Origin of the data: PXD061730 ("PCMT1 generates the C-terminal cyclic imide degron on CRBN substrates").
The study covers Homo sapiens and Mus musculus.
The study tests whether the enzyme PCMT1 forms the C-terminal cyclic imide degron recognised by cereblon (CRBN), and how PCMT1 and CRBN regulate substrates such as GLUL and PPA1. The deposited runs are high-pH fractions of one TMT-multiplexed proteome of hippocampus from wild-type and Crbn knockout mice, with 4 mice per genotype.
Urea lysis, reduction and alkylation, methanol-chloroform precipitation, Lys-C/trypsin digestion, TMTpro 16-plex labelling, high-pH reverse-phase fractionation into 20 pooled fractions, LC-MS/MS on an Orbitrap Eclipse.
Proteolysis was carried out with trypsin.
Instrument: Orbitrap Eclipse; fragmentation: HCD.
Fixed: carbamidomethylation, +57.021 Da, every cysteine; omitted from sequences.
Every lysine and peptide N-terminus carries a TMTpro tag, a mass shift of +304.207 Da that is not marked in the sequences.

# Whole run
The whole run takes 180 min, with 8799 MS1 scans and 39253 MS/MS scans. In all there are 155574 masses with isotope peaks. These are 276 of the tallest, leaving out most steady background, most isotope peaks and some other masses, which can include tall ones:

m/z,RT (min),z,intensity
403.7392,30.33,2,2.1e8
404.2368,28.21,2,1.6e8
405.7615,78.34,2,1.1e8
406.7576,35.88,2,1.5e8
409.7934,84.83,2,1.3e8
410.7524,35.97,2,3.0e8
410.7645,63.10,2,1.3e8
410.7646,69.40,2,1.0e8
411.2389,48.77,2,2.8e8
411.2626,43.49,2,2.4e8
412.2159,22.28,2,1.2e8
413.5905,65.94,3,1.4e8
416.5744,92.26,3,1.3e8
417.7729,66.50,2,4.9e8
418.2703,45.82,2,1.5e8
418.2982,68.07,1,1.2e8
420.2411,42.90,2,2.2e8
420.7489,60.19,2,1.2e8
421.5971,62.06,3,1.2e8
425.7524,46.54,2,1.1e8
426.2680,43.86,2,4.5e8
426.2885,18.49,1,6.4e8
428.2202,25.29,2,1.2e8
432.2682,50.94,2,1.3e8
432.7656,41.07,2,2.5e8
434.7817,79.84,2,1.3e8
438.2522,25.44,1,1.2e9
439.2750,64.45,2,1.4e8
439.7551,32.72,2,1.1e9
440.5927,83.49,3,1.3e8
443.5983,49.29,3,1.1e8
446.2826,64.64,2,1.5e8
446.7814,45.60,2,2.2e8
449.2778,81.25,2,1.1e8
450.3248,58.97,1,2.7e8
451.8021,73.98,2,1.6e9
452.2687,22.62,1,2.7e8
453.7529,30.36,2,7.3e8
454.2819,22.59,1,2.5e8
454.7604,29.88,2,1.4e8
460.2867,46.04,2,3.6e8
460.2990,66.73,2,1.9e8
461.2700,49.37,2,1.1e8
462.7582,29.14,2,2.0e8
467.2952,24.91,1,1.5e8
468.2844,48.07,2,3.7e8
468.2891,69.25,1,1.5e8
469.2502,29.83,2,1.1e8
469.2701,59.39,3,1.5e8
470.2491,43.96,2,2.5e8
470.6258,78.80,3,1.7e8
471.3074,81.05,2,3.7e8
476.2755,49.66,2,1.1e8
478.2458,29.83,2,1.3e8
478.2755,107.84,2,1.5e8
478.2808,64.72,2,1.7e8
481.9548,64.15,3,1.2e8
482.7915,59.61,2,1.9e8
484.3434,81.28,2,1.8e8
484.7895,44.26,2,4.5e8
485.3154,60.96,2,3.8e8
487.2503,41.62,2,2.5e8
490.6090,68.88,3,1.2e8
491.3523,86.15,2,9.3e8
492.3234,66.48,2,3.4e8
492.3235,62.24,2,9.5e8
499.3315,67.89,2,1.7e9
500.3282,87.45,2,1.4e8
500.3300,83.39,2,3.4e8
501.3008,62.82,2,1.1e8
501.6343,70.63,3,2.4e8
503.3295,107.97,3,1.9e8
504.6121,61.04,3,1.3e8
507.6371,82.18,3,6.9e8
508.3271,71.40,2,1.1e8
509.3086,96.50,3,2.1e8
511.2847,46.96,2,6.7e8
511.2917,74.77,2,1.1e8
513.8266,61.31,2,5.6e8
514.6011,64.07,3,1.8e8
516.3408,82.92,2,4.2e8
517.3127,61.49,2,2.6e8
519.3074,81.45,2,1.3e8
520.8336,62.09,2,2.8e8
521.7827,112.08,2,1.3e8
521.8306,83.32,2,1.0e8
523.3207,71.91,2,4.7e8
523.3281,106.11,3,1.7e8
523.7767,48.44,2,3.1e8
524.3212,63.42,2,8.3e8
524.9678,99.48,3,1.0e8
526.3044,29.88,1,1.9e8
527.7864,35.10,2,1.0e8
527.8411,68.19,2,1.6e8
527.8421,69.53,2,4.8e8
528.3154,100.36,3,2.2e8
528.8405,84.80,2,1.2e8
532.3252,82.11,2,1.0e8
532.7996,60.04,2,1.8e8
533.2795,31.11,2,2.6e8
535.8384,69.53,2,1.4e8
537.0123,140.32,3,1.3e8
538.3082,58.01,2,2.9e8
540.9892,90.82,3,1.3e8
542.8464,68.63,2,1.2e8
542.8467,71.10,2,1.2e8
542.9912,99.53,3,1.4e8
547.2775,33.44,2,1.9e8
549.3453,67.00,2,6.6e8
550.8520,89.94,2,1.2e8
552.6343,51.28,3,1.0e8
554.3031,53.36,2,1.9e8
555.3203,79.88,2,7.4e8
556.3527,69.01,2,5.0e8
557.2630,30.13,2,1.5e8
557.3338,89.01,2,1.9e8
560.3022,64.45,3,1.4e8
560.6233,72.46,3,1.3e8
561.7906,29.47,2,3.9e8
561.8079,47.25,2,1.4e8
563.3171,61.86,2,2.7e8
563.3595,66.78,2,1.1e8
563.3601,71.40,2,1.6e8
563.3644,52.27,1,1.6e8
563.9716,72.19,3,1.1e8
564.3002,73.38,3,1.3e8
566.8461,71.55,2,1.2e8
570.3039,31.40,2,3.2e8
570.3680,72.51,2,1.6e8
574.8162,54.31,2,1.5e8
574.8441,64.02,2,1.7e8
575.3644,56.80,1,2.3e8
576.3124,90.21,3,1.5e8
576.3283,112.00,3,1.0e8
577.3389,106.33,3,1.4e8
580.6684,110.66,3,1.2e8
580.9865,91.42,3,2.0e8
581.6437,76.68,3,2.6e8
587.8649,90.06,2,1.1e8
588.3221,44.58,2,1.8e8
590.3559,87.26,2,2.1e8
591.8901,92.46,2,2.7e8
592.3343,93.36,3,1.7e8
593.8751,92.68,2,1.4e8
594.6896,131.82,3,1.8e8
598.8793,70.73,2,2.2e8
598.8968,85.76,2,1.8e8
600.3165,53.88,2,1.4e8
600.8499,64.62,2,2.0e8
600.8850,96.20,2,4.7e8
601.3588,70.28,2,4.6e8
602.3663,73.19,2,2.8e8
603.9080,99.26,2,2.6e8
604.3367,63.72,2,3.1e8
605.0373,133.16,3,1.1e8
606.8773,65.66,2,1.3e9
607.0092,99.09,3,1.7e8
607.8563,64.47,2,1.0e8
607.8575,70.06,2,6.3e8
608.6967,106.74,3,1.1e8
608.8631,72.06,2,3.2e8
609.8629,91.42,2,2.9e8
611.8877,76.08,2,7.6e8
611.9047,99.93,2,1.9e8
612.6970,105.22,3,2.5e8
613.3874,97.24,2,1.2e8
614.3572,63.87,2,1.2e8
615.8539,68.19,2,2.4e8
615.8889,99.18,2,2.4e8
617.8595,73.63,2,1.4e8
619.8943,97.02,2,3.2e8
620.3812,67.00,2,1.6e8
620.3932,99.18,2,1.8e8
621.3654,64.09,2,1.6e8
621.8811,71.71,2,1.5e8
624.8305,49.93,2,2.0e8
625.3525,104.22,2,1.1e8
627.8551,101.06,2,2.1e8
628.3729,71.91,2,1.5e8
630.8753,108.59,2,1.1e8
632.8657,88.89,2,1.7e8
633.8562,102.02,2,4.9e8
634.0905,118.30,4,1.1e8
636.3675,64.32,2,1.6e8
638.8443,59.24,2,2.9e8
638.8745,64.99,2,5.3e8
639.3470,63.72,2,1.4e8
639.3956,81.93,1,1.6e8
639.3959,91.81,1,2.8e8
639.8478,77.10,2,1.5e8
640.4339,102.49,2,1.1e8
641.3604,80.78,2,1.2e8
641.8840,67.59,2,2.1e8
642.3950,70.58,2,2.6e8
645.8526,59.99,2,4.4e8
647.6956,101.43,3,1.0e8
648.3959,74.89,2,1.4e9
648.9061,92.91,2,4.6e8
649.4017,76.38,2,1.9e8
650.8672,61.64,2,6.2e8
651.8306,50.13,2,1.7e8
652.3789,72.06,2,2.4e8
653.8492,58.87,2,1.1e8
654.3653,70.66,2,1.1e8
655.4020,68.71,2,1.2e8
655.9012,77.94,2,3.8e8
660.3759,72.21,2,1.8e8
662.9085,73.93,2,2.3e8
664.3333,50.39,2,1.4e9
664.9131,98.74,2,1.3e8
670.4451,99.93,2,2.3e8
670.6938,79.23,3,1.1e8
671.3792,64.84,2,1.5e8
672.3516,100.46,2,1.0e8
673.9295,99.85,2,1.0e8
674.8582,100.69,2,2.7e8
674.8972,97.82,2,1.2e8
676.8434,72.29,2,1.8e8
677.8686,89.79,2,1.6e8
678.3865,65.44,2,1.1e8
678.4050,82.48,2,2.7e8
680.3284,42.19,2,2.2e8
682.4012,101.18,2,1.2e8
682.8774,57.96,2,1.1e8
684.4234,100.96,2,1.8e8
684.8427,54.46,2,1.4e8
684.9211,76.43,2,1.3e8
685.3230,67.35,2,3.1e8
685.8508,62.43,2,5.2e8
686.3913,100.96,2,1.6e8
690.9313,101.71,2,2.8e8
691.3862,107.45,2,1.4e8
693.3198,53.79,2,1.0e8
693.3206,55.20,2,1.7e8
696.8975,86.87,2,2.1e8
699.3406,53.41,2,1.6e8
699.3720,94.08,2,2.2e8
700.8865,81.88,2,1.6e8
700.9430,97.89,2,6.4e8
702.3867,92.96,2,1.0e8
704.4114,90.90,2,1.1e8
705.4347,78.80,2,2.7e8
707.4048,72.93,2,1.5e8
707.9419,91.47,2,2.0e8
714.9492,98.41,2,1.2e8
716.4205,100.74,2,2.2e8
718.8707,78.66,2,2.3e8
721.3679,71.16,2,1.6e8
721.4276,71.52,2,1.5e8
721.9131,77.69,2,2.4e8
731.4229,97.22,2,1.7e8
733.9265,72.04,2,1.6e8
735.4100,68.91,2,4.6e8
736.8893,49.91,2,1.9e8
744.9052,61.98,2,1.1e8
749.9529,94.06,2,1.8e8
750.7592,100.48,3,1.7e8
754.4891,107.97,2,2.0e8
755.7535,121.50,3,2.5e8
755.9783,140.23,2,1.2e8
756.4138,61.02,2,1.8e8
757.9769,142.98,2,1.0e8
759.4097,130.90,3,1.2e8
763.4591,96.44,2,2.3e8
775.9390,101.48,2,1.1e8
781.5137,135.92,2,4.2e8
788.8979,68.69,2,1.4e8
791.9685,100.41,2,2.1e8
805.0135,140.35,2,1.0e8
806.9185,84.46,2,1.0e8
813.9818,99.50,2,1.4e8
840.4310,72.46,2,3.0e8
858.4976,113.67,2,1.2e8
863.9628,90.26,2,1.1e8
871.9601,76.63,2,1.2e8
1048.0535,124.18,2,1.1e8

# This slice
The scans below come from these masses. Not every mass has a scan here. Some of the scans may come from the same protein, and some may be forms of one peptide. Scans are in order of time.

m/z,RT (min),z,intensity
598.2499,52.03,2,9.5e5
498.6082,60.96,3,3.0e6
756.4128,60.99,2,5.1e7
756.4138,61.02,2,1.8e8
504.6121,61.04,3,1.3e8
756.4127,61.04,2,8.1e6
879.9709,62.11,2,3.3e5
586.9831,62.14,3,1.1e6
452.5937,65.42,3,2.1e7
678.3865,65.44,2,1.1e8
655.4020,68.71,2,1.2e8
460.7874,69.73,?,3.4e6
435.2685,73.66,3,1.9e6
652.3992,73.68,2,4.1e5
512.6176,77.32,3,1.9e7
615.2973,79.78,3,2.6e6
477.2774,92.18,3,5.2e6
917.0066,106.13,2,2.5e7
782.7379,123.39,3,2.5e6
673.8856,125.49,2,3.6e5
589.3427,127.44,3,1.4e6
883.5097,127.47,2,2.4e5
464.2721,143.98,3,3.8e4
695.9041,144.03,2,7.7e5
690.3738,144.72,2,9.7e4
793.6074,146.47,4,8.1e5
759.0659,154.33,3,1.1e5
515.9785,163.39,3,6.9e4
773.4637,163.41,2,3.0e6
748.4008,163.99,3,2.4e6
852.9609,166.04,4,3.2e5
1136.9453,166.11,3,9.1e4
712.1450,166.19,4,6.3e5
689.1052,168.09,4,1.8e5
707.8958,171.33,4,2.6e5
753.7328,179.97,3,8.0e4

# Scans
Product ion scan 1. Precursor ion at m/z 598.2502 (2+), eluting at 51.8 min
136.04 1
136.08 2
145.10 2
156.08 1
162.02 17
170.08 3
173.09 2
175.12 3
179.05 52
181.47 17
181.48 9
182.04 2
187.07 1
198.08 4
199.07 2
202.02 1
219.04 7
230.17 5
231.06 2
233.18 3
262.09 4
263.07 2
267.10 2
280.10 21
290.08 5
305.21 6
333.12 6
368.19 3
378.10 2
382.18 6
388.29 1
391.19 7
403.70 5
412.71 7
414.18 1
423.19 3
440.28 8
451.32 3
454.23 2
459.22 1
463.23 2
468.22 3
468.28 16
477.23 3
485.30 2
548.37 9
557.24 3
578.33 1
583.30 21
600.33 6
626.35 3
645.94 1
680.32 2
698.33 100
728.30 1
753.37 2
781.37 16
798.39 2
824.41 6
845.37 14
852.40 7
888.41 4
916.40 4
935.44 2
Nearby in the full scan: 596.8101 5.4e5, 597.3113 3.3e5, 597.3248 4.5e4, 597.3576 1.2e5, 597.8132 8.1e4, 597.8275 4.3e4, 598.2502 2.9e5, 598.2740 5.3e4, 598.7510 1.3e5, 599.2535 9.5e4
Proposed peptide: YDDM(ox)ATC [firm, 99%]
From: 14-3-3 protein theta (Ywhaq, P68254)
Fragment ions:
- 136.08: immonium Y
- 145.10: internal-AT-CO
- 173.09: internal-AT
- 179.05: y1+
- 231.06: internal-DD
- 262.09: y2-H2O+
- 263.07: internal-DM(ox)
- 280.10: y2+
- 305.21: whole tag
- 333.12: y3-H2O+
- 378.10: internal-DDM(ox)
- 440.28: a1+
- 468.28: b1+
- 583.30: b2+
- 680.32: b3-H2O+
- 698.33: b3+
- 781.37: b4-CH4SO+
- 845.37: b4+
- 852.40: b5-CH4SO+
- 888.41: a5+
- 916.40: b5+

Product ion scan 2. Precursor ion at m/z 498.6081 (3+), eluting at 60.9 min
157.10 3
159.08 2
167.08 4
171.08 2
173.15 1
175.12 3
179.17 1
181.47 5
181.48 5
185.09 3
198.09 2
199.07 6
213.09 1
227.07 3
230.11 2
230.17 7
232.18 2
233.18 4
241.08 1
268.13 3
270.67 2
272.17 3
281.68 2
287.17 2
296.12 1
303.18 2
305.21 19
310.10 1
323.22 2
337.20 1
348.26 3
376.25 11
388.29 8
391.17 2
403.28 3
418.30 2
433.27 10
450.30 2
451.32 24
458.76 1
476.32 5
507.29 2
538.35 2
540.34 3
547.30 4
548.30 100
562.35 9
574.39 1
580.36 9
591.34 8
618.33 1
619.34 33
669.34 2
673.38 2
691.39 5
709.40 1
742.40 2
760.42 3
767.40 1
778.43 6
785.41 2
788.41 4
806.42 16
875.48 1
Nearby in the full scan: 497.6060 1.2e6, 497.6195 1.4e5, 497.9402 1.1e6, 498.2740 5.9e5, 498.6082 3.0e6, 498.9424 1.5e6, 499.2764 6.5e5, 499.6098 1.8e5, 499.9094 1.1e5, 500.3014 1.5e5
Proposed peptide: AGDAPS(-h2o)EEK [good, 85%]
From: Neuromodulin (Gap43, P06837)
Fragment ions:
- 167.08: internal-PS(-h2o)
- 171.08: internal-S(-h2o)E-CO
- 199.07: internal-S(-h2o)E
- 281.68: y2-H2O++
- 296.12: internal-PS(-h2o)E
- 305.21: whole tag
- 348.26: a1+
- 376.25: b1+
- 433.27: b2+
- 451.32: y1+
- 548.30: b3+
- 562.35: y2-H2O+
- 580.36: y2+
- 591.34: a4+
- 619.34: b4+
- 691.39: y3-H2O+
- 709.40: y3+
- 760.42: y4-H2O+
- 767.40: b6-H2O+
- 778.43: y4+
- 785.41: b6+
- 875.48: y5+

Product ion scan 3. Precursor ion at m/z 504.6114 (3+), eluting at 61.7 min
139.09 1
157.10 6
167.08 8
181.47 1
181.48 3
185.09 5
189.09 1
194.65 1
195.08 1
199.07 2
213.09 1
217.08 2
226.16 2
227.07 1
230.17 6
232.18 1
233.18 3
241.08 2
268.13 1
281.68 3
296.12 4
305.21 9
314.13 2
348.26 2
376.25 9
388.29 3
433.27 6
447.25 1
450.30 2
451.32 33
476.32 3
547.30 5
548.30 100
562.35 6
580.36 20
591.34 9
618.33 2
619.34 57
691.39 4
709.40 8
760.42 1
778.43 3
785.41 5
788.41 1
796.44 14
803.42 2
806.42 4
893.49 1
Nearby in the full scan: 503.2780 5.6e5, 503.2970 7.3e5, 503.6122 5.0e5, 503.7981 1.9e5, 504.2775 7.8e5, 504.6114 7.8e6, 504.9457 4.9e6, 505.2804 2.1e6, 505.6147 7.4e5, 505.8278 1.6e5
Compared with scan 2, the neutral mass is about 18.01 Da heavier. Recurring here: scan 2's b1+, b2+, b3+, b4+, y1+, y2+ and y3+. Shifted by that mass: that scan's b6+ to 803.42, y4+ to 796.44, y5+ to 893.49.
Proposed peptide: AGDAPSEEK [firm, 99%]
From: Neuromodulin (Gap43, P06837)
Fragment ions:
- 157.10: internal-PS-CO
- 167.08: internal-PS-H2O
- 185.09: internal-PS
- 189.09: internal-SE-CO
- 199.07: internal-SE-H2O
- 217.08: internal-SE
- 226.16: y1++
- 281.68: y2-H2O++
- 296.12: internal-PSE-H2O
- 305.21: whole tag
- 314.13: internal-PSE
- 348.26: a1+
- 376.25: b1+
- 433.27: b2+
- 447.25: y5++
- 451.32: y1+
- 548.30: b3+
- 562.35: y2-H2O+
- 580.36: y2+
- 591.34: a4+
- 619.34: b4+
- 691.39: y3-H2O+
- 709.40: y3+
- 778.43: y4-H2O+
- 785.41: b6-H2O+
- 796.44: y4+
- 803.42: b6+
- 893.49: y5+

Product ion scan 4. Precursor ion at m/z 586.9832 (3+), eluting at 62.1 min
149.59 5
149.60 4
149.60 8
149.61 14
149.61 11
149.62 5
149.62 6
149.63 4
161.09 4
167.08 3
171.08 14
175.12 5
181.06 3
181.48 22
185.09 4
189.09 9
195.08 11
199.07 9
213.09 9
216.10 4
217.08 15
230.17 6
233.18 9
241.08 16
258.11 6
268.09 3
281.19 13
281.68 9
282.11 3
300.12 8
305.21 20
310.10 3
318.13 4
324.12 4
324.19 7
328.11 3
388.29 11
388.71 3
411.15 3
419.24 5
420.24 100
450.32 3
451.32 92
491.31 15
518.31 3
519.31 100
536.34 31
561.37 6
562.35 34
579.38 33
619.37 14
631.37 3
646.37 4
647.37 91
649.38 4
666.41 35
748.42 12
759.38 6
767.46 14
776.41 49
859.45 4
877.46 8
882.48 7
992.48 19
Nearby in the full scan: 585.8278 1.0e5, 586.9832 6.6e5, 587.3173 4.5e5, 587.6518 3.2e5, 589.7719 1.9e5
Proposed peptide: DVQETDTSQK [firm, 99%]
From: Alpha-1-antitrypsin 1-4 (Serpina1d, Q00897) (or a close relative)
Fragment ions:
- 161.09: internal-TS-CO
- 171.08: internal-TS-H2O
- 189.09: internal-TS
- 199.07: internal-TD-H2O
- 216.10: internal-SQ
- 217.08: internal-TD
- 258.11: internal-QE
- 281.68: y2-NH3++
- 300.12: internal-TDT-H2O
- 305.21: whole tag
- 318.13: internal-TDT
- 420.24: b1+
- 451.32: y1+
- 491.31: a2+
- 519.31: b2+
- 561.37: y2-H2O+
- 562.35: y2-NH3+
- 579.38: y2+
- 619.37: a3+
- 647.37: b3+
- 649.38: y3-NH3+
- 666.41: y3+
- 748.42: a4+
- 759.38: b4-NH3+
- 767.46: y4+
- 776.41: b4+
- 859.45: b5-H2O+
- 877.46: b5+
- 882.48: y5+
- 992.48: b6+

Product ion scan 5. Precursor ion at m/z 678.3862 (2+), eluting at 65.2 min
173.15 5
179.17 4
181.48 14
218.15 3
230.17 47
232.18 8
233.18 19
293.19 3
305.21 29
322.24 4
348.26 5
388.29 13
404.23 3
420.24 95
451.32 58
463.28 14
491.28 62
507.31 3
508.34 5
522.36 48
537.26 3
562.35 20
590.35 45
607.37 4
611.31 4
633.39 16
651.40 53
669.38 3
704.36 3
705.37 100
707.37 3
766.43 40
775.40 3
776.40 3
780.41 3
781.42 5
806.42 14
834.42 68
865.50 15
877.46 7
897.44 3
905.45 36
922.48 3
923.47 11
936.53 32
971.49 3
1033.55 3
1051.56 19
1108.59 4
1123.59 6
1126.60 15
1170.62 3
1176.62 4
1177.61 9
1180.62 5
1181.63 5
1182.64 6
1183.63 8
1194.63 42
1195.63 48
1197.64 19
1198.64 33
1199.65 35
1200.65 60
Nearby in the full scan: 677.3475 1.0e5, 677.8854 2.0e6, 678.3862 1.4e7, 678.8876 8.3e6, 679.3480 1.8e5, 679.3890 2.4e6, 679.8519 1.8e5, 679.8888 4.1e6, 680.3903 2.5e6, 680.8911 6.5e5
Proposed peptide: DAVDEAK [firm, 99%]
From: Neuromodulin (Gap43, P06837)
Fragment ions:
- 305.21: whole tag
- 420.24: b1+
- 451.32: y1+
- 463.28: a2+
- 491.28: b2+
- 522.36: y2+
- 562.35: a3+
- 590.35: b3+
- 633.39: y3-H2O+
- 651.40: y3+
- 669.38: precursor-H2O++
- 705.37: b4+
- 766.43: y4+
- 806.42: a5+
- 834.42: b5+
- 865.50: y5+
- 877.46: a6+
- 905.45: b6+
- 936.53: y6+

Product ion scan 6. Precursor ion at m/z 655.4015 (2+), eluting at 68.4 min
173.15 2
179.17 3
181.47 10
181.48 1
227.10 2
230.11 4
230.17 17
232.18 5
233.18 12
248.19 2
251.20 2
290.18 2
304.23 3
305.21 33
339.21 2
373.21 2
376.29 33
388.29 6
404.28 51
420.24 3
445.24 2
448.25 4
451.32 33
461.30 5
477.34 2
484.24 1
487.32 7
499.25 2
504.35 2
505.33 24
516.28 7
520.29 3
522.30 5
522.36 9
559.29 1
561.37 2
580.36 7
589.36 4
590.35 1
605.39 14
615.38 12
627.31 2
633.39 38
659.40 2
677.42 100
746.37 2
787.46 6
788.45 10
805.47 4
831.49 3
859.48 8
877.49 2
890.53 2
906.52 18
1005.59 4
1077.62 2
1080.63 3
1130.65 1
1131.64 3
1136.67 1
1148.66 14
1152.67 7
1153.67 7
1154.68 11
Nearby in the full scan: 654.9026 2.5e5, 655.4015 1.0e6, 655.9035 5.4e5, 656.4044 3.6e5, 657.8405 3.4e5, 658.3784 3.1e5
Proposed peptide: ISGAPEK [tentative, 40%]
From: Myelin-associated glycoprotein (MAG, P20916, Homo sapiens), if the peptide is right
Fragment ions:
- 227.10: internal-PE
- 305.21: whole tag
- 451.32: y1+
- 477.34: a2+
- 487.32: b2-H2O+
- 505.33: b2+
- 580.36: y2+
- 605.39: a4+
- 615.38: b4-H2O+
- 633.39: b4+
- 659.40: y3-H2O+
- 677.42: y3+
- 787.46: y5-H2O+
- 788.45: y5-NH3+
- 805.47: y5+
- 831.49: a6+
- 859.48: b6+

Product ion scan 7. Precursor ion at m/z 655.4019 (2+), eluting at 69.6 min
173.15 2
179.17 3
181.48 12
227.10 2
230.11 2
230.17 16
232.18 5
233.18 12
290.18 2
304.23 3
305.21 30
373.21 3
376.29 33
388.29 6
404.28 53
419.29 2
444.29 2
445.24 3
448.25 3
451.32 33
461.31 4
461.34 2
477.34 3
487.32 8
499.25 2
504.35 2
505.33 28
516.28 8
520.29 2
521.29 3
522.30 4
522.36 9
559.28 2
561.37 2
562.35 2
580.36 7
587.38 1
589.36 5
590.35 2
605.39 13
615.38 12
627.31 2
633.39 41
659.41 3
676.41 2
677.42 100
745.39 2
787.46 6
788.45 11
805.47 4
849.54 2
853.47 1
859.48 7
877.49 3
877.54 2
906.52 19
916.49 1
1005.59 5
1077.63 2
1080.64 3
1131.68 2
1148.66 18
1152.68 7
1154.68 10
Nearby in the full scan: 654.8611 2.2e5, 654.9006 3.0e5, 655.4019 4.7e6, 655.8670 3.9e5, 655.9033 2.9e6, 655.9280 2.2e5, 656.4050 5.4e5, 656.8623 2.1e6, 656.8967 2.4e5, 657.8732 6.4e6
Proposed peptide: ISGAPEK [tentative, 60%]
From: Myelin-associated glycoprotein (MAG, P20916, Homo sapiens), if the peptide is right
Fragment ions:
- 227.10: internal-PE
- 305.21: whole tag
- 451.32: y1+
- 477.34: a2+
- 487.32: b2-H2O+
- 505.33: b2+
- 562.35: b3+
- 580.36: y2+
- 605.39: a4+
- 615.38: b4-H2O+
- 633.39: b4+
- 659.41: y3-H2O+
- 677.42: y3+
- 787.46: y5-H2O+
- 788.45: y5-NH3+
- 805.47: y5+
- 859.48: b6+

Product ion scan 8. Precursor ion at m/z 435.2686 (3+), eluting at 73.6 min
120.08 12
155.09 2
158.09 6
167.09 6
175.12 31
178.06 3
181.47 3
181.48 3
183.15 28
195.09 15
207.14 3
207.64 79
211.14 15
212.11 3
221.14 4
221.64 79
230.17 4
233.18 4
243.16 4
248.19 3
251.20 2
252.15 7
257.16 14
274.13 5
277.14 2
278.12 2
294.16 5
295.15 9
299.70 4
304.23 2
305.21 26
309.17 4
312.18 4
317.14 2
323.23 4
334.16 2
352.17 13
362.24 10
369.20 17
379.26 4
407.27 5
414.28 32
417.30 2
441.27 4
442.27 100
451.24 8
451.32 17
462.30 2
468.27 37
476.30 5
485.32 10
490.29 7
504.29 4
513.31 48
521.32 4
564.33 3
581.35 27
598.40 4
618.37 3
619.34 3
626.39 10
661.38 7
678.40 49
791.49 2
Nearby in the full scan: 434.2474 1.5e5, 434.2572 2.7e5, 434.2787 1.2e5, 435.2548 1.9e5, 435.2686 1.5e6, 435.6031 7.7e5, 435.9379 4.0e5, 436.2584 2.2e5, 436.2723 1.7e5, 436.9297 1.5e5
Proposed peptide: HALPLVGHR [firm, 99%]
From: Protein disulfide-isomerase A4 (Pdia4, P08003)
Fragment ions:
- 158.09: y1-NH3+
- 167.09: internal-GH-CO
- 175.12: y1+
- 183.15: internal-LP-CO
- 195.09: internal-GH
- 211.14: internal-LP
- 221.64: b1++
- 257.16: b2++
- 294.16: internal-VGH
- 295.15: y2-NH3+
- 305.21: whole tag
- 312.18: y2+
- 352.17: y3-NH3+
- 369.20: y3+
- 414.28: a1+
- 442.27: b1+
- 451.24: y4-NH3+
- 468.27: y4+
- 485.32: a2+
- 504.29: internal-PLVGH
- 513.31: b2+
- 564.33: y5-NH3+
- 581.35: y5+
- 598.40: a3+
- 626.39: b3+
- 661.38: y6-NH3+
- 678.40: y6+
- 791.49: y7+

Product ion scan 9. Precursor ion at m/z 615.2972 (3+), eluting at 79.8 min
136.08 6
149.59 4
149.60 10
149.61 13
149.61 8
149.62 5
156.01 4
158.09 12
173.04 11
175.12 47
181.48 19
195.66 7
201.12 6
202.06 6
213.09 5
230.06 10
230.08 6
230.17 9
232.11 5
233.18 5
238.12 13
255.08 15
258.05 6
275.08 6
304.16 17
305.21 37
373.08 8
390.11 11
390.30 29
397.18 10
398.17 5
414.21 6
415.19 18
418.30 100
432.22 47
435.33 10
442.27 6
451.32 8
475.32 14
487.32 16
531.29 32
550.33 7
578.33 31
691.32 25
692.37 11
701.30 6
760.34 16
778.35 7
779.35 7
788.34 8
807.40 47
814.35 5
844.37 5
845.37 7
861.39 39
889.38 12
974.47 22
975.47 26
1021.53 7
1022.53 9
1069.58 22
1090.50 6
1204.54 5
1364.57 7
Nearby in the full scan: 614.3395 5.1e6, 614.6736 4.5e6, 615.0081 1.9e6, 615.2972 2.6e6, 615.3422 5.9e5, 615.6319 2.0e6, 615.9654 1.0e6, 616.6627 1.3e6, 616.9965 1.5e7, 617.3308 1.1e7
Proposed peptide: no confident match

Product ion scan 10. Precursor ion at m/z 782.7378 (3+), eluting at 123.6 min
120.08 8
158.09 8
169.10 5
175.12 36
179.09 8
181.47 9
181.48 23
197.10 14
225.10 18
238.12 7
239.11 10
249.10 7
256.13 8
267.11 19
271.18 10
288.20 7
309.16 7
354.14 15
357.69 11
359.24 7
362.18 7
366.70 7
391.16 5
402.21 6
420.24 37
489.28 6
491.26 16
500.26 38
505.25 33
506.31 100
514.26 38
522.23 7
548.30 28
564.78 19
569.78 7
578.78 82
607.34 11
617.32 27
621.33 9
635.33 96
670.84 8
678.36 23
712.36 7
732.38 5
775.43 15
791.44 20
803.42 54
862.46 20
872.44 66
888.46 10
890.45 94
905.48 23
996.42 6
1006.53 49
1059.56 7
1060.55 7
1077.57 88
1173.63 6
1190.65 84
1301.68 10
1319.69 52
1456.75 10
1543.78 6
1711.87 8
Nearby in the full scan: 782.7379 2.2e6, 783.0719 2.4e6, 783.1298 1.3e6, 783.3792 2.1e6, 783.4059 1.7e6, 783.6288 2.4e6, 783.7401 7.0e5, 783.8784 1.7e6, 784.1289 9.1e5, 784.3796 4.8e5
Proposed peptide: DQSPASHEIATNLGDFALR [tentative, 50%] / DQSPASHEIATNLGDFAIR [tentative, 50%]
Mass alone cannot separate the I and L versions.
From: Alpha-1-antitrypsin 1-4 (Serpina1d, Q00897)
Fragment ions, taking the likeliest candidate:
- 120.08: immonium F
- 158.09: y1-NH3+
- 169.10: internal-PA
- 175.12: y1+
- 197.10: internal-SH-CO
- 225.10: internal-SH
- 238.12: internal-SPA-H2O
- 239.11: internal-HE-CO
- 249.10: internal-HE-H2O
- 256.13: internal-SPA
- 267.11: internal-HE
- 271.18: y2-NH3+
- 288.20: y2+
- 354.14: internal-SHE
- 359.24: y3+
- 391.16: internal-GDFA
- 420.24: b1+
- 489.28: y4-NH3+
- 505.25: b7-H2O++
- 506.31: y4+
- 514.26: b7++
- 522.23: internal-PASHE
- 548.30: b2+
- 569.78: b8-H2O++
- 578.78: b8++
- 607.34: a3+
- 617.32: b3-H2O+
- 621.33: y5+
- 635.33: b3+
- 670.84: b10++
- 678.36: y6+
- 712.36: b11-H2O++
- 732.38: b4+
- 775.43: a5+
- 791.44: y7+
- 803.42: b5+
- 862.46: a6+
- 872.44: b6-H2O+
- 888.46: y8-NH3+
- 890.45: b6+
- 905.48: y8+
- 1006.53: y9+
- 1059.56: y10-H2O+
- 1060.55: y10-NH3+
- 1077.57: y10+
- 1173.63: y11-NH3+
- 1190.65: y11+
- 1301.68: y12-H2O+
- 1319.69: y12+
- 1456.75: y13+
- 1543.78: y14+
- 1711.87: y16+

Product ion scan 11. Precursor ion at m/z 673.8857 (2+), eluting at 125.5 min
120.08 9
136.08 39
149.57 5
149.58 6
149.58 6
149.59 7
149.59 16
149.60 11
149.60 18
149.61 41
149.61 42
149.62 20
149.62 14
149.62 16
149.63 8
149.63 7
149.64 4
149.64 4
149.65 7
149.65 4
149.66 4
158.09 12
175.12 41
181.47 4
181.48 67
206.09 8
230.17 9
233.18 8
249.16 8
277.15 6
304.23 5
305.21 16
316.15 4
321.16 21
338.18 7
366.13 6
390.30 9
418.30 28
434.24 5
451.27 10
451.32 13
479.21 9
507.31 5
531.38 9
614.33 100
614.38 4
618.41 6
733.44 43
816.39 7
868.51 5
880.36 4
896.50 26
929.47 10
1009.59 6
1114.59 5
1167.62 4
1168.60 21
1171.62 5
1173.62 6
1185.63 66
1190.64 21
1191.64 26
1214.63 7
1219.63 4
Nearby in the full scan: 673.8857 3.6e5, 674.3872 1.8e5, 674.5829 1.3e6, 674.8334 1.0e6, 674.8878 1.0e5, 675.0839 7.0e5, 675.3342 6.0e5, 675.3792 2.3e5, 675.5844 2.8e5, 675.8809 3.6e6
Proposed peptide: LLSDYLYR [firm, 99%]
From: E3 ubiquitin-protein ligase RNF123 (Rnf123, Q5XPI3)
Fragment ions:
- 136.08: immonium Y
- 158.09: y1-NH3+
- 175.12: y1+
- 305.21: whole tag
- 316.15: internal-LSD
- 321.16: y2-NH3+
- 338.18: y2+
- 366.13: internal-SDY
- 390.30: a1+
- 418.30: b1+
- 434.24: y3-NH3+
- 451.27: y3+
- 479.21: internal-LSDY
- 531.38: b2+
- 614.33: y4+
- 618.41: b3+
- 733.44: b4+
- 816.39: y6+
- 868.51: a5+
- 896.50: b5+
- 929.47: y7+
- 1009.59: b6+

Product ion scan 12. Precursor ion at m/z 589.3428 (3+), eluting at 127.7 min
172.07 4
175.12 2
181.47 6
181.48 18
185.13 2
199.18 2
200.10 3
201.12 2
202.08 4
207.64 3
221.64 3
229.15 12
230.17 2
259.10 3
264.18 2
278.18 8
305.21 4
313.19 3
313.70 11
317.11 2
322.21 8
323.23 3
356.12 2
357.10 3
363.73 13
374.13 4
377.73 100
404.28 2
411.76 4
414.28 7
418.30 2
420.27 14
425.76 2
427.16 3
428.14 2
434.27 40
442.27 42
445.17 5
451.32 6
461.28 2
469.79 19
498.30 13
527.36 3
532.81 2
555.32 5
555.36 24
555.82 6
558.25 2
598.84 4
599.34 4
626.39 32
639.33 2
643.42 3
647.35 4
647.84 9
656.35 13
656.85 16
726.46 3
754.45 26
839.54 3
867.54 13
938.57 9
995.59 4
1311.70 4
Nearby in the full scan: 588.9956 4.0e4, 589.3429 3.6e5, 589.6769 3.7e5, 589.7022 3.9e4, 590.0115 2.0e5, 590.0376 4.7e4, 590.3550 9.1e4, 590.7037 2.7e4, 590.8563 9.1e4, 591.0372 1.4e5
Proposed peptide: HIAQLAGNSDLILP [firm, 99%]
From: Gamma-enolase (Eno2, P17183)
Fragment ions:
- 172.07: internal-GN
- 185.13: internal-IA
- 200.10: internal-AQ
- 202.08: internal-NS
- 221.64: b1++
- 229.15: y2+
- 259.10: internal-GNS
- 278.18: b2++
- 305.21: whole tag
- 313.19: internal-IAQ
- 313.70: b3++
- 317.11: internal-NSD
- 374.13: internal-GNSD
- 377.73: b4++
- 414.28: a1+
- 425.76: b5-NH3++
- 434.27: b5++
- 442.27: b1+
- 461.28: b6-NH3++
- 469.79: b6++
- 498.30: b7++
- 527.36: a2+
- 555.32: b8++
- 555.36: b2+
- 555.82: b8++ M+1
- 598.84: b9++
- 599.34: b9++ M+1
- 626.39: b3+
- 647.35: b10-H2O++
- 647.84: b10-NH3++
- 656.35: b10++
- 656.85: b10++ M+1
- 726.46: a4+
- 754.45: b4+
- 839.54: a5+
- 867.54: b5+
- 938.57: b6+
- 995.59: b7+
- 1311.70: b10+

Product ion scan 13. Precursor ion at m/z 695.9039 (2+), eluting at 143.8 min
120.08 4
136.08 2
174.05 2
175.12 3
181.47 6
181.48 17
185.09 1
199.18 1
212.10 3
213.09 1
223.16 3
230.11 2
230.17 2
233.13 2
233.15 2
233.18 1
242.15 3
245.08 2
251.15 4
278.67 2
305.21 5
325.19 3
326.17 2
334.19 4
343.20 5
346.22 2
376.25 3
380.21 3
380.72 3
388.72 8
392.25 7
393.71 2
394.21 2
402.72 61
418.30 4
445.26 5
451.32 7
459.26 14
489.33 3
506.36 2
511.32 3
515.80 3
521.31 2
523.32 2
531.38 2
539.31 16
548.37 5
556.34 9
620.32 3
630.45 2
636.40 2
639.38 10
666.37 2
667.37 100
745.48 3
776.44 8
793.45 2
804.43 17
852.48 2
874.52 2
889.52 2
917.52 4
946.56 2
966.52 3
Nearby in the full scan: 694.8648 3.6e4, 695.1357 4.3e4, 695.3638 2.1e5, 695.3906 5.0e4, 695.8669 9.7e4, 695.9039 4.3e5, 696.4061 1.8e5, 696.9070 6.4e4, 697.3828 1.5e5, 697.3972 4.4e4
Proposed peptide: SFQHLLQTL [firm, 99%]
From: Alpha-1-antitrypsin 1-4 (Serpina1d, Q00897) (or a close relative)
Fragment ions:
- 120.08: immonium F
- 212.10: internal-QT-H2O
- 223.16: internal-HL-CO
- 230.11: internal-QT
- 233.15: y2+
- 242.15: internal-LQ
- 251.15: internal-HL
- 305.21: whole tag
- 343.20: y3-H2O+
- 392.25: b1+
- 393.71: b4-H2O++
- 394.21: b4-NH3++
- 402.72: b4++
- 459.26: b5++
- 511.32: a2+
- 515.80: b6++
- 521.31: b2-H2O+
- 539.31: b2+
- 639.38: a3+
- 667.37: b3+
- 776.44: a4+
- 804.43: b4+
- 889.52: a5+
- 917.52: b5+

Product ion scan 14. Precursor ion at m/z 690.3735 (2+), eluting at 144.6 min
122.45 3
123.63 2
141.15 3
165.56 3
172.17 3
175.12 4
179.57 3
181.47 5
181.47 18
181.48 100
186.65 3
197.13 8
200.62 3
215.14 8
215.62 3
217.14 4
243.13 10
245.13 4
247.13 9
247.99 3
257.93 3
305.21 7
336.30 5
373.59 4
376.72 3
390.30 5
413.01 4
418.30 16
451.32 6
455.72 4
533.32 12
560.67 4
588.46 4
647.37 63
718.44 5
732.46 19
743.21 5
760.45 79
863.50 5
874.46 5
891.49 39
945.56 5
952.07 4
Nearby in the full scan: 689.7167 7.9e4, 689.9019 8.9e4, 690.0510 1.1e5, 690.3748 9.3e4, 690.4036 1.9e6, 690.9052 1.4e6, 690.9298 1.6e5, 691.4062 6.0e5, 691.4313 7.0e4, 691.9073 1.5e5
Proposed peptide: LDNLMLELD [firm, 98%]
From: Gamma-enolase (Eno2, P17183)
Fragment ions:
- 215.14: internal-LE-CO
- 217.14: internal-LM-CO
- 243.13: internal-LE
- 245.13: internal-LM
- 247.13: y2+
- 305.21: whole tag
- 390.30: a1+
- 418.30: b1+
- 533.32: b2+
- 647.37: b3+
- 732.46: a4+
- 760.45: b4+
- 863.50: a5+
- 874.46: b5-NH3+
- 891.49: b5+

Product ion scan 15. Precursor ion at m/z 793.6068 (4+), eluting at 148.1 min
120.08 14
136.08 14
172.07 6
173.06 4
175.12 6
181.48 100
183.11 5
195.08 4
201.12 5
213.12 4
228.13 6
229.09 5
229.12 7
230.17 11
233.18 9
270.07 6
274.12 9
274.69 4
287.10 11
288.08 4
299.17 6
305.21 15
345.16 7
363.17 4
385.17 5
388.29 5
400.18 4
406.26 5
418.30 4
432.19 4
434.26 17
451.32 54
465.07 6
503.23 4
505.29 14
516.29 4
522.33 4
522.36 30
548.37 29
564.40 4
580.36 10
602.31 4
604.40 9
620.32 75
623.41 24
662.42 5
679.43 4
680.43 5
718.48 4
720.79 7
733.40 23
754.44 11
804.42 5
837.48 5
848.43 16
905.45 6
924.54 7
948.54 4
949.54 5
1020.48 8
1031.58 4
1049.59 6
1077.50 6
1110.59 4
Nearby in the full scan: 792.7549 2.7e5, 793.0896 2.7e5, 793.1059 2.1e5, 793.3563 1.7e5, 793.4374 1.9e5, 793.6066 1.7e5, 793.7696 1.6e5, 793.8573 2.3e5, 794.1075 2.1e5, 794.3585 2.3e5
Proposed peptide: not identified

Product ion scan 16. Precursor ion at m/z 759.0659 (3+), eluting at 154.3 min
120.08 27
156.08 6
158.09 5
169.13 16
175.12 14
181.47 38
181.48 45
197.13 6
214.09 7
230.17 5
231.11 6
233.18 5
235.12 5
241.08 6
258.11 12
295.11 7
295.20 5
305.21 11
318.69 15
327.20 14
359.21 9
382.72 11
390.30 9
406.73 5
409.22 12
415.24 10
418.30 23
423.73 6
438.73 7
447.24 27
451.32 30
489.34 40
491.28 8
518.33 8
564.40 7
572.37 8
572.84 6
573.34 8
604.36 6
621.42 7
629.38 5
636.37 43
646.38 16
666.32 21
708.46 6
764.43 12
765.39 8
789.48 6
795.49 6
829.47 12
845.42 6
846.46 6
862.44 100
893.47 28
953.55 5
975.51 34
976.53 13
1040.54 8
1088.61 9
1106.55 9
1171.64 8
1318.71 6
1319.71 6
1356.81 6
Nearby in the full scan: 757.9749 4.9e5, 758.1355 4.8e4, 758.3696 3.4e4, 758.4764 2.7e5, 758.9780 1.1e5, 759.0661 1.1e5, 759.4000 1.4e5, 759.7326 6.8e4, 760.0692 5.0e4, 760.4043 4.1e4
Proposed peptide: LAM(ox)QEFM(ox)ILPVGAESFR [firm, 99%]
From: Gamma-enolase (Eno2, P17183)
Fragment ions:
- 120.08: immonium F
- 158.09: y1-NH3+
- 169.13: internal-PV-CO
- 175.12: y1+
- 197.13: internal-PV
- 258.11: internal-QE
- 295.11: internal-FM(ox)
- 305.21: whole tag
- 390.30: a1+
- 409.22: y3+
- 418.30: b1+
- 489.34: b2+
- 572.37: b3-CH4SO+
- 636.37: b3+
- 666.32: y6+
- 764.43: b4+
- 765.39: y7+
- 829.47: b5-CH4SO+
- 845.42: y8-NH3+
- 862.44: y8+
- 893.47: b5+
- 1040.54: b6+
- 1088.61: y10+
- 1171.64: y11-CH4SO+
- 1318.71: y12-CH4SO+
- 1319.71: y12-CH4SO+ M+1
Probable co-eluting peptide: NVQAEEMVEFSSGLK, 3+, precursor 759.41. Ions: y1+ 451.32, b2+ 518.33, y2+ 564.40, y3+ 621.42, b3+ 646.38, y4+ 708.46, y5+ 795.49, b5+ 846.46, b7+ 1106.55

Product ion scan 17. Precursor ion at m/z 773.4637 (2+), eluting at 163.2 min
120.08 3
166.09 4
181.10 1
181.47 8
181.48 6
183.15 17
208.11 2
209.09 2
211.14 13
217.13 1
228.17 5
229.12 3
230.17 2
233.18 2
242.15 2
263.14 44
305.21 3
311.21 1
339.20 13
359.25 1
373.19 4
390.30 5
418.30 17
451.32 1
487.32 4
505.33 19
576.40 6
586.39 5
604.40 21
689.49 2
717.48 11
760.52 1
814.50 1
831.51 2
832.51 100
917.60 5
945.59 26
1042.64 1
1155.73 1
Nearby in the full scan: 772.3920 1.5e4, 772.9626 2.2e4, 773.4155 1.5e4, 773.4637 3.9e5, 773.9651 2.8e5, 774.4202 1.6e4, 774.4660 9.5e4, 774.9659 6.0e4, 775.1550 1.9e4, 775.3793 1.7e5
Proposed peptide: LSVLDLPLQPF [firm, 99%]
From: Synaptotagmin-12 (Syt12, Q920N7)
Fragment ions:
- 120.08: immonium F
- 166.09: y1+
- 183.15: internal-LP-CO
- 211.14: internal-LP
- 229.12: internal-LD
- 242.15: internal-LQ
- 263.14: y2+
- 305.21: whole tag
- 339.20: internal-PLQ
- 373.19: y3-H2O+
- 390.30: a1+
- 418.30: b1+
- 487.32: b2-H2O+
- 505.33: b2+
- 576.40: a3+
- 586.39: b3-H2O+
- 604.40: b3+
- 689.49: a4+
- 717.48: b4+
- 814.50: b5-H2O+
- 832.51: b5+
- 917.60: a6+
- 945.59: b6+
- 1042.64: b7+
- 1155.73: b8+

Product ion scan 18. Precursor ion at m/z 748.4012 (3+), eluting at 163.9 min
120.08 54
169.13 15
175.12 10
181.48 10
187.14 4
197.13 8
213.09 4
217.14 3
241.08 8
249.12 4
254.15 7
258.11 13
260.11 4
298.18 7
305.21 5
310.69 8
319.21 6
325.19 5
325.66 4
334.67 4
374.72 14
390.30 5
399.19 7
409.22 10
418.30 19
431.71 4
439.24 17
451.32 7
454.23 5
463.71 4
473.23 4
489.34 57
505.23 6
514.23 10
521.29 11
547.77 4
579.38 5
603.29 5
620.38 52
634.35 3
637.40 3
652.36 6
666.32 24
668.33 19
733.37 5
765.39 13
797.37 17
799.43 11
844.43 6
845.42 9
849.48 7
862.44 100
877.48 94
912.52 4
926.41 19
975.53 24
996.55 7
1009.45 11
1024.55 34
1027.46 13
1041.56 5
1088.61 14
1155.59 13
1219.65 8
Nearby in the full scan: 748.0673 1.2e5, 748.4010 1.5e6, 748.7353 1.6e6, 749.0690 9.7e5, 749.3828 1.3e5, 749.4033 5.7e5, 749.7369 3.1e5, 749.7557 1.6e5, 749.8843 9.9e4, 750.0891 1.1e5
Compared with scan 16, the neutral mass is about 31.99 Da lighter. Recurring here: that scan's b1+, b2+, y1+, y3+, y6+, y7+, y8+ and y10+.
Proposed peptide: LAMQEFMILPVGAESFR [firm, 99%]
From: Gamma-enolase (Eno2, P17183)
Fragment ions:
- 120.08: immonium F
- 169.13: internal-PV-CO
- 175.12: y1+
- 197.13: internal-PV
- 254.15: internal-PVG
- 258.11: internal-QE
- 260.11: internal-MQ
- 305.21: whole tag
- 325.19: internal-PVGA
- 390.30: a1+
- 409.22: y3+
- 418.30: b1+
- 454.23: internal-PVGAE
- 489.34: b2+
- 620.38: b3+
- 666.32: y6+
- 765.39: y7+
- 844.43: y8-H2O+
- 845.42: y8-NH3+
- 849.48: a5+
- 862.44: y8+
- 877.48: b5+
- 975.53: y9+
- 996.55: a6+
- 1024.55: b6+
- 1088.61: y10+
- 1155.59: b7+
- 1219.65: y11+

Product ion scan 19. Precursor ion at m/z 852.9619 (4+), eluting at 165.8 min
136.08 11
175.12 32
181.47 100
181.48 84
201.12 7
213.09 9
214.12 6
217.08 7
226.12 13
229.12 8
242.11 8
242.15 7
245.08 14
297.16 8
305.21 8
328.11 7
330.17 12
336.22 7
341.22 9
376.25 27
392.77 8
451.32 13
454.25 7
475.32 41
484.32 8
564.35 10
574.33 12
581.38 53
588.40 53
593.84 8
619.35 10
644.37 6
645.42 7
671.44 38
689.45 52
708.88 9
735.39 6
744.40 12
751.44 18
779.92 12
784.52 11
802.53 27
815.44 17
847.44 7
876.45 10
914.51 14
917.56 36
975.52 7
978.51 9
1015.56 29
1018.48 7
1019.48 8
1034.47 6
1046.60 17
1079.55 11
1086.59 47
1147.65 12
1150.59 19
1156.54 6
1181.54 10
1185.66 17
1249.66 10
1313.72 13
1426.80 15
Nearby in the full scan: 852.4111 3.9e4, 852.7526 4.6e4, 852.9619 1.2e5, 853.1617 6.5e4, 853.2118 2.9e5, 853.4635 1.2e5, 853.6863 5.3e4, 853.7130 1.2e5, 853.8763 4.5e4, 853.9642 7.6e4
Proposed peptide: AVLTIDETGTEAAAATVLQVATYSM(ox)PPIVR [firm, 99%]
From: Alpha-1-antitrypsin 1-4 (Serpina1d, Q00897)
Fragment ions:
- 136.08: immonium Y
- 175.12: y1+
- 201.12: internal-TV
- 214.12: internal-AAA
- 217.08: internal-DE-CO
- 229.12: internal-ID
- 242.15: internal-LQ
- 245.08: internal-DE
- 305.21: whole tag
- 330.17: internal-TID
- 341.22: internal-VLQ
- 376.25: b1+
- 475.32: b2+
- 484.32: y4+
- 564.35: y5-NH3+
- 581.38: y5+
- 588.40: b3+
- 671.44: b4-H2O+
- 689.45: b4+
- 751.44: y7-CH4SO+
- 784.52: b5-H2O+
- 802.53: b5+
- 815.44: y7+
- 914.51: y8-CH4SO+
- 917.56: b6+
- 978.51: y8+
- 1015.56: y9-CH4SO+
- 1046.60: b7+
- 1079.55: y9+
- 1086.59: y10-CH4SO+
- 1147.65: b8+
- 1150.59: y10+
- 1185.66: y11-CH4SO+
- 1249.66: y11+
- 1313.72: y12-CH4SO+
- 1426.80: y13-CH4SO+

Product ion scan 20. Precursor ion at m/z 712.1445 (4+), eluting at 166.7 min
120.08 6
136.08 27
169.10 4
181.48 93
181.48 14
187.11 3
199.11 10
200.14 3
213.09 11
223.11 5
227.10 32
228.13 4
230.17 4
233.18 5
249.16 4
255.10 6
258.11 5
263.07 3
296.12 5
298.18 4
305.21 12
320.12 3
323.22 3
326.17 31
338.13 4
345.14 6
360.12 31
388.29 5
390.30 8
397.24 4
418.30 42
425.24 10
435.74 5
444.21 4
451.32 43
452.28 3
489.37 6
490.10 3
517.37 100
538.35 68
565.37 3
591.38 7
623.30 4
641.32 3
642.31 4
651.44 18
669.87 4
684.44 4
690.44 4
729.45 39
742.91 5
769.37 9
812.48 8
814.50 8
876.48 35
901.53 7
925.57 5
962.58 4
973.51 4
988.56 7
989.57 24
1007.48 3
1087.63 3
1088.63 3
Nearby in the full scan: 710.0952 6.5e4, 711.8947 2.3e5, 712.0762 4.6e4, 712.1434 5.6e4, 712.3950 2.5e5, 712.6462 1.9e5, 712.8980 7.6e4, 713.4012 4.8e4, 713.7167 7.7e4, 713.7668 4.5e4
Proposed peptide: LVPDM(ox)IPEVVSEQVSSYLSK picked at isotope +1 [firm, 99%]
From: Cytosolic non-specific dipeptidase (Cndp2, Q9D1A2)
Fragment ions:
- 136.08: immonium Y
- 169.10: internal-VS-H2O
- 187.11: internal-VS
- 199.11: internal-PE-CO
- 200.14: internal-QV-CO
- 213.09: internal-PD
- 227.10: internal-PE
- 228.13: internal-QV
- 258.11: internal-EQ
- 263.07: internal-DM(ox)
- 305.21: whole tag
- 320.12: internal-SSY-H2O
- 326.17: internal-PEV
- 338.13: internal-SSY
- 345.14: internal-SEQ
- 360.12: internal-PDM(ox)
- 390.30: a1+
- 418.30: b1+
- 425.24: internal-PEVV
- 444.21: internal-VSEQ
- 451.32: y1+
- 489.37: a2+
- 517.37: b2+
- 538.35: y2+
- 641.32: internal-PEVVSE
- 642.31: internal-PEVVSE M+1
- 651.44: y3+
- 729.45: b4+
- 812.48: b5-CH4SO+
- 814.50: y4+
- 876.48: b5+
- 901.53: y5+
- 925.57: b6-CH4SO+
- 988.56: y6+
- 989.57: b6+
- 1087.63: y7+
- 1088.63: y7+ M+1

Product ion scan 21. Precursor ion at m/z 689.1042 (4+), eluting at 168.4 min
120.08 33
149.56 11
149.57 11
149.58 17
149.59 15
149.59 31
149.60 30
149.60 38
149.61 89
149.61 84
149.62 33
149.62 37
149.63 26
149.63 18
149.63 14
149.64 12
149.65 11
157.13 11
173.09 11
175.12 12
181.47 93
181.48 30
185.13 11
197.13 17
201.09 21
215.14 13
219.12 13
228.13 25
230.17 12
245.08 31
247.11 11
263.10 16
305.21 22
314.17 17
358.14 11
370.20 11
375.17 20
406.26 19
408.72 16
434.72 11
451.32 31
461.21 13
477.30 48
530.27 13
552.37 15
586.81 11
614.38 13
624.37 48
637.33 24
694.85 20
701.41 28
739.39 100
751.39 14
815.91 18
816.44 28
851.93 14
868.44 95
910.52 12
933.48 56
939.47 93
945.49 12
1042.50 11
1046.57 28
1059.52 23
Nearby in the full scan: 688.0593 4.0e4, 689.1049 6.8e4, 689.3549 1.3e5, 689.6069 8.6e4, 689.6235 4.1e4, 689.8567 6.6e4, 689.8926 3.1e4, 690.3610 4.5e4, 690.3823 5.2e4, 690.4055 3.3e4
Proposed peptide: TAFDEAIAELDTLNEDSYK [firm, 99%]
From: 14-3-3 protein theta (Ywhaq, P68254)
Fragment ions:
- 120.08: immonium F
- 157.13: internal-AI-CO
- 173.09: internal-EA-CO
- 185.13: internal-AI
- 197.13: internal-TL-H2O
- 201.09: internal-EA
- 215.14: internal-TL
- 228.13: internal-LN
- 245.08: internal-DE
- 263.10: internal-FD
- 305.21: whole tag
- 314.17: internal-EAI
- 406.26: b1+
- 408.72: y4++
- 451.32: y1+
- 477.30: b2+
- 530.27: y6++
- 586.81: y7++
- 614.38: y2+
- 624.37: b3+
- 637.33: y8++
- 694.85: y9++
- 701.41: y3+
- 739.39: b4+
- 751.39: y10++
- 815.91: y11++
- 816.44: y4+
- 868.44: b5+
- 939.47: b6+
- 945.49: y5+
- 1042.50: y6-NH3+
- 1059.52: y6+

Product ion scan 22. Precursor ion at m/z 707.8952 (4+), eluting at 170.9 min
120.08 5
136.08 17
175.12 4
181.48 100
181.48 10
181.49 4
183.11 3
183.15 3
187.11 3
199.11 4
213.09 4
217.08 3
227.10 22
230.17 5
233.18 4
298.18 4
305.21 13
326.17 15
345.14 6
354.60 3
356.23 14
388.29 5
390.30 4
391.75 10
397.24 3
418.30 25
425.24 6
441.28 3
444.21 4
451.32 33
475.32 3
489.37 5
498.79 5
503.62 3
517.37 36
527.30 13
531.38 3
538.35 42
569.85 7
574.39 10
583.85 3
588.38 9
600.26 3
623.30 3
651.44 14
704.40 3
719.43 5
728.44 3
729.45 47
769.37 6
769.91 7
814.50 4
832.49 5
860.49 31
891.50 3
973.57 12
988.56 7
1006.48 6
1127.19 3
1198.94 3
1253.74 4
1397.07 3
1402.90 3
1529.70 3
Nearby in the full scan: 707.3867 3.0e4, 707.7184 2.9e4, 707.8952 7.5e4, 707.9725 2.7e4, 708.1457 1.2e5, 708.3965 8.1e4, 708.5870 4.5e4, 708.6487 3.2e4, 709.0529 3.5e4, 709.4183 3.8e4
Proposed peptide: LVPDMIPEVVSEQVSSYLSK [firm, 99%]
From: Cytosolic non-specific dipeptidase (Cndp2, Q9D1A2)
Fragment ions:
- 136.08: immonium Y
- 187.11: internal-VS
- 199.11: internal-PE-CO
- 213.09: internal-PD
- 217.08: internal-SE
- 227.10: internal-PE
- 305.21: whole tag
- 326.17: internal-PEV
- 345.14: internal-SEQ
- 390.30: a1+
- 418.30: b1+
- 425.24: internal-PEVV
- 444.21: internal-VSEQ
- 451.32: y1+
- 489.37: a2+
- 517.37: b2+
- 538.35: y2+
- 651.44: y3+
- 729.45: b4+
- 814.50: y4+
- 832.49: a5+
- 860.49: b5+
- 973.57: b6+
- 988.56: y6+

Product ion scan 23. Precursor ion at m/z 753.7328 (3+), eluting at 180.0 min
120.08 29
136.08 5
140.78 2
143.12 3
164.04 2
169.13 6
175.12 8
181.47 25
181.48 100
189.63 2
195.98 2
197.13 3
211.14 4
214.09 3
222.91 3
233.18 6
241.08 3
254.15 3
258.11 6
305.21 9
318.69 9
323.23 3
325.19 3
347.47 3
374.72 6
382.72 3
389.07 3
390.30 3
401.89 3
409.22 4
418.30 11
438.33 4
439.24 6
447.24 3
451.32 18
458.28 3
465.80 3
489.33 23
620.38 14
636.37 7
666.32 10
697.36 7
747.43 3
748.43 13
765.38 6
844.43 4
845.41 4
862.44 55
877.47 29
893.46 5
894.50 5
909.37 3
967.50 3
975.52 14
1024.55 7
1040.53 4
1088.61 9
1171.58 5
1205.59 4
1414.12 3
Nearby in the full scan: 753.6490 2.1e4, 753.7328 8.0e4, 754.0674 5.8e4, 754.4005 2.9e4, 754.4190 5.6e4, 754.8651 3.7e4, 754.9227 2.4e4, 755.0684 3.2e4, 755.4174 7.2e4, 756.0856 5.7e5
Relative to scan 16, this peptide measures about 16.00 Da lighter. Recurring here: that scan's b1+, b2+, y1+, y3+, y6+, y7+, y8+ and y10+. Shifted by that mass: scan 16's b3+ to 620.38, b4+ to 748.43, b5+ to 877.47, b6+ to 1024.55.
Proposed peptide: LAMQEFM(ox)ILPVGAESFR [firm, 99%]
From: Gamma-enolase (Eno2, P17183)
Fragment ions:
- 120.08: immonium F
- 169.13: internal-PV-CO
- 175.12: y1+
- 197.13: internal-PV
- 211.14: internal-LP
- 254.15: internal-PVG
- 258.11: internal-QE
- 305.21: whole tag
- 325.19: internal-PVGA
- 390.30: a1+
- 409.22: y3+
- 418.30: b1+
- 489.33: b2+
- 620.38: b3+
- 666.32: y6+
- 748.43: b4+
- 765.38: y7+
- 844.43: y8-H2O+
- 845.41: y8-NH3+
- 862.44: y8+
- 877.47: b5+
- 975.52: y9+
- 1024.55: b6+
- 1088.61: y10+
- 1171.58: b7+

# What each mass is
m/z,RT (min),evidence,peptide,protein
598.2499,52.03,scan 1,YDDM(ox)ATC,Ywhaq
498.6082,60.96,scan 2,AGDAPS(-h2o)EEK,Gap43
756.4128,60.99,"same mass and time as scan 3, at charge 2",AGDAPSEEK,Gap43
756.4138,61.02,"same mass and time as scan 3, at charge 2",AGDAPSEEK,Gap43
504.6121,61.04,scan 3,AGDAPSEEK,Gap43
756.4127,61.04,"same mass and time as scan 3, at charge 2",AGDAPSEEK,Gap43
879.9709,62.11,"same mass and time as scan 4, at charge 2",DVQETDTSQK,Serpina1d (or a close relative)
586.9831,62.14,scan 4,DVQETDTSQK,Serpina1d (or a close relative)
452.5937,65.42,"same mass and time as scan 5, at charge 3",DAVDEAK,Gap43
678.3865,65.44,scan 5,DAVDEAK,Gap43
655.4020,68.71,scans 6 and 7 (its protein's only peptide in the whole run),ISGAPEK (uncertain),"MAG, if the peptide is right (rests on one peptide)"
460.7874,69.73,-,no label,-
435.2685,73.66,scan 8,HALPLVGHR,Pdia4
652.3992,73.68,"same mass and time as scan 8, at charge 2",HALPLVGHR,Pdia4
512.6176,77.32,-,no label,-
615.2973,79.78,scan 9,no label,-
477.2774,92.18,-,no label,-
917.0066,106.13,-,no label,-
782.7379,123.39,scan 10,DQSPASHEIATNLGDFALR (I or L uncertain),Serpina1d
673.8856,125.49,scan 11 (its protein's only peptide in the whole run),LLSDYLYR,Rnf123 (rests on one peptide)
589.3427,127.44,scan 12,HIAQLAGNSDLILP,Eno2
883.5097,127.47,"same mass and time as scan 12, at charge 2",HIAQLAGNSDLILP,Eno2
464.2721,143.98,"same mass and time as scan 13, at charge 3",SFQHLLQTL,Serpina1d (or a close relative)
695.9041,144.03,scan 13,SFQHLLQTL,Serpina1d (or a close relative)
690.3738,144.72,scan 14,LDNLMLELD,Eno2
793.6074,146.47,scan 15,no label,-
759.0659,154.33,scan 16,LAM(ox)QEFM(ox)ILPVGAESFR,Eno2
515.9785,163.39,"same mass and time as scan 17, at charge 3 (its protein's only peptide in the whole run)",LSVLDLPLQPF,Syt12 (rests on one peptide)
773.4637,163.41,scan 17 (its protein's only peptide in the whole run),LSVLDLPLQPF,Syt12 (rests on one peptide)
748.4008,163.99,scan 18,LAMQEFMILPVGAESFR,Eno2
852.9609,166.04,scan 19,AVLTIDETGTEAAAATVLQVATYSM(ox)PPIVR,Serpina1d
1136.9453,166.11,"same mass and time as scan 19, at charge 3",AVLTIDETGTEAAAATVLQVATYSM(ox)PPIVR,Serpina1d
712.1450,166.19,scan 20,LVPDM(ox)IPEVVSEQVSSYLSK picked at isotope +1,Cndp2
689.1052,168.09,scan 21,TAFDEAIAELDTLNEDSYK,Ywhaq
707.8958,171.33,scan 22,LVPDMIPEVVSEQVSSYLSK,Cndp2
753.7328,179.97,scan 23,LAMQEFM(ox)ILPVGAESFR,Eno2

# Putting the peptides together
- Scans 1 and 21: 2 peptides of 14-3-3 protein theta (Ywhaq, P68254). These scans cover residues 19-25 and 194-212 of its 245 residues.
- Scans 2, 3 and 5: 2 peptides of Neuromodulin (Gap43, P06837). These scans cover residues 105-113 and 200-206 of its 227 residues.
- Scans 4, 10, 13 and 19: 4 peptides of Alpha-1-antitrypsin 1-4 (Serpina1d, Q00897). These scans cover residues 26-54, 113-121 and 355-384 of its 413 residues. 2 of the peptides could also come from a close relative.
- Scans 12, 14, 16, 18 and 23: 3 peptides of Gamma-enolase (Eno2, P17183). These scans cover residues 90-98, 133-146 and 163-179 of its 434 residues.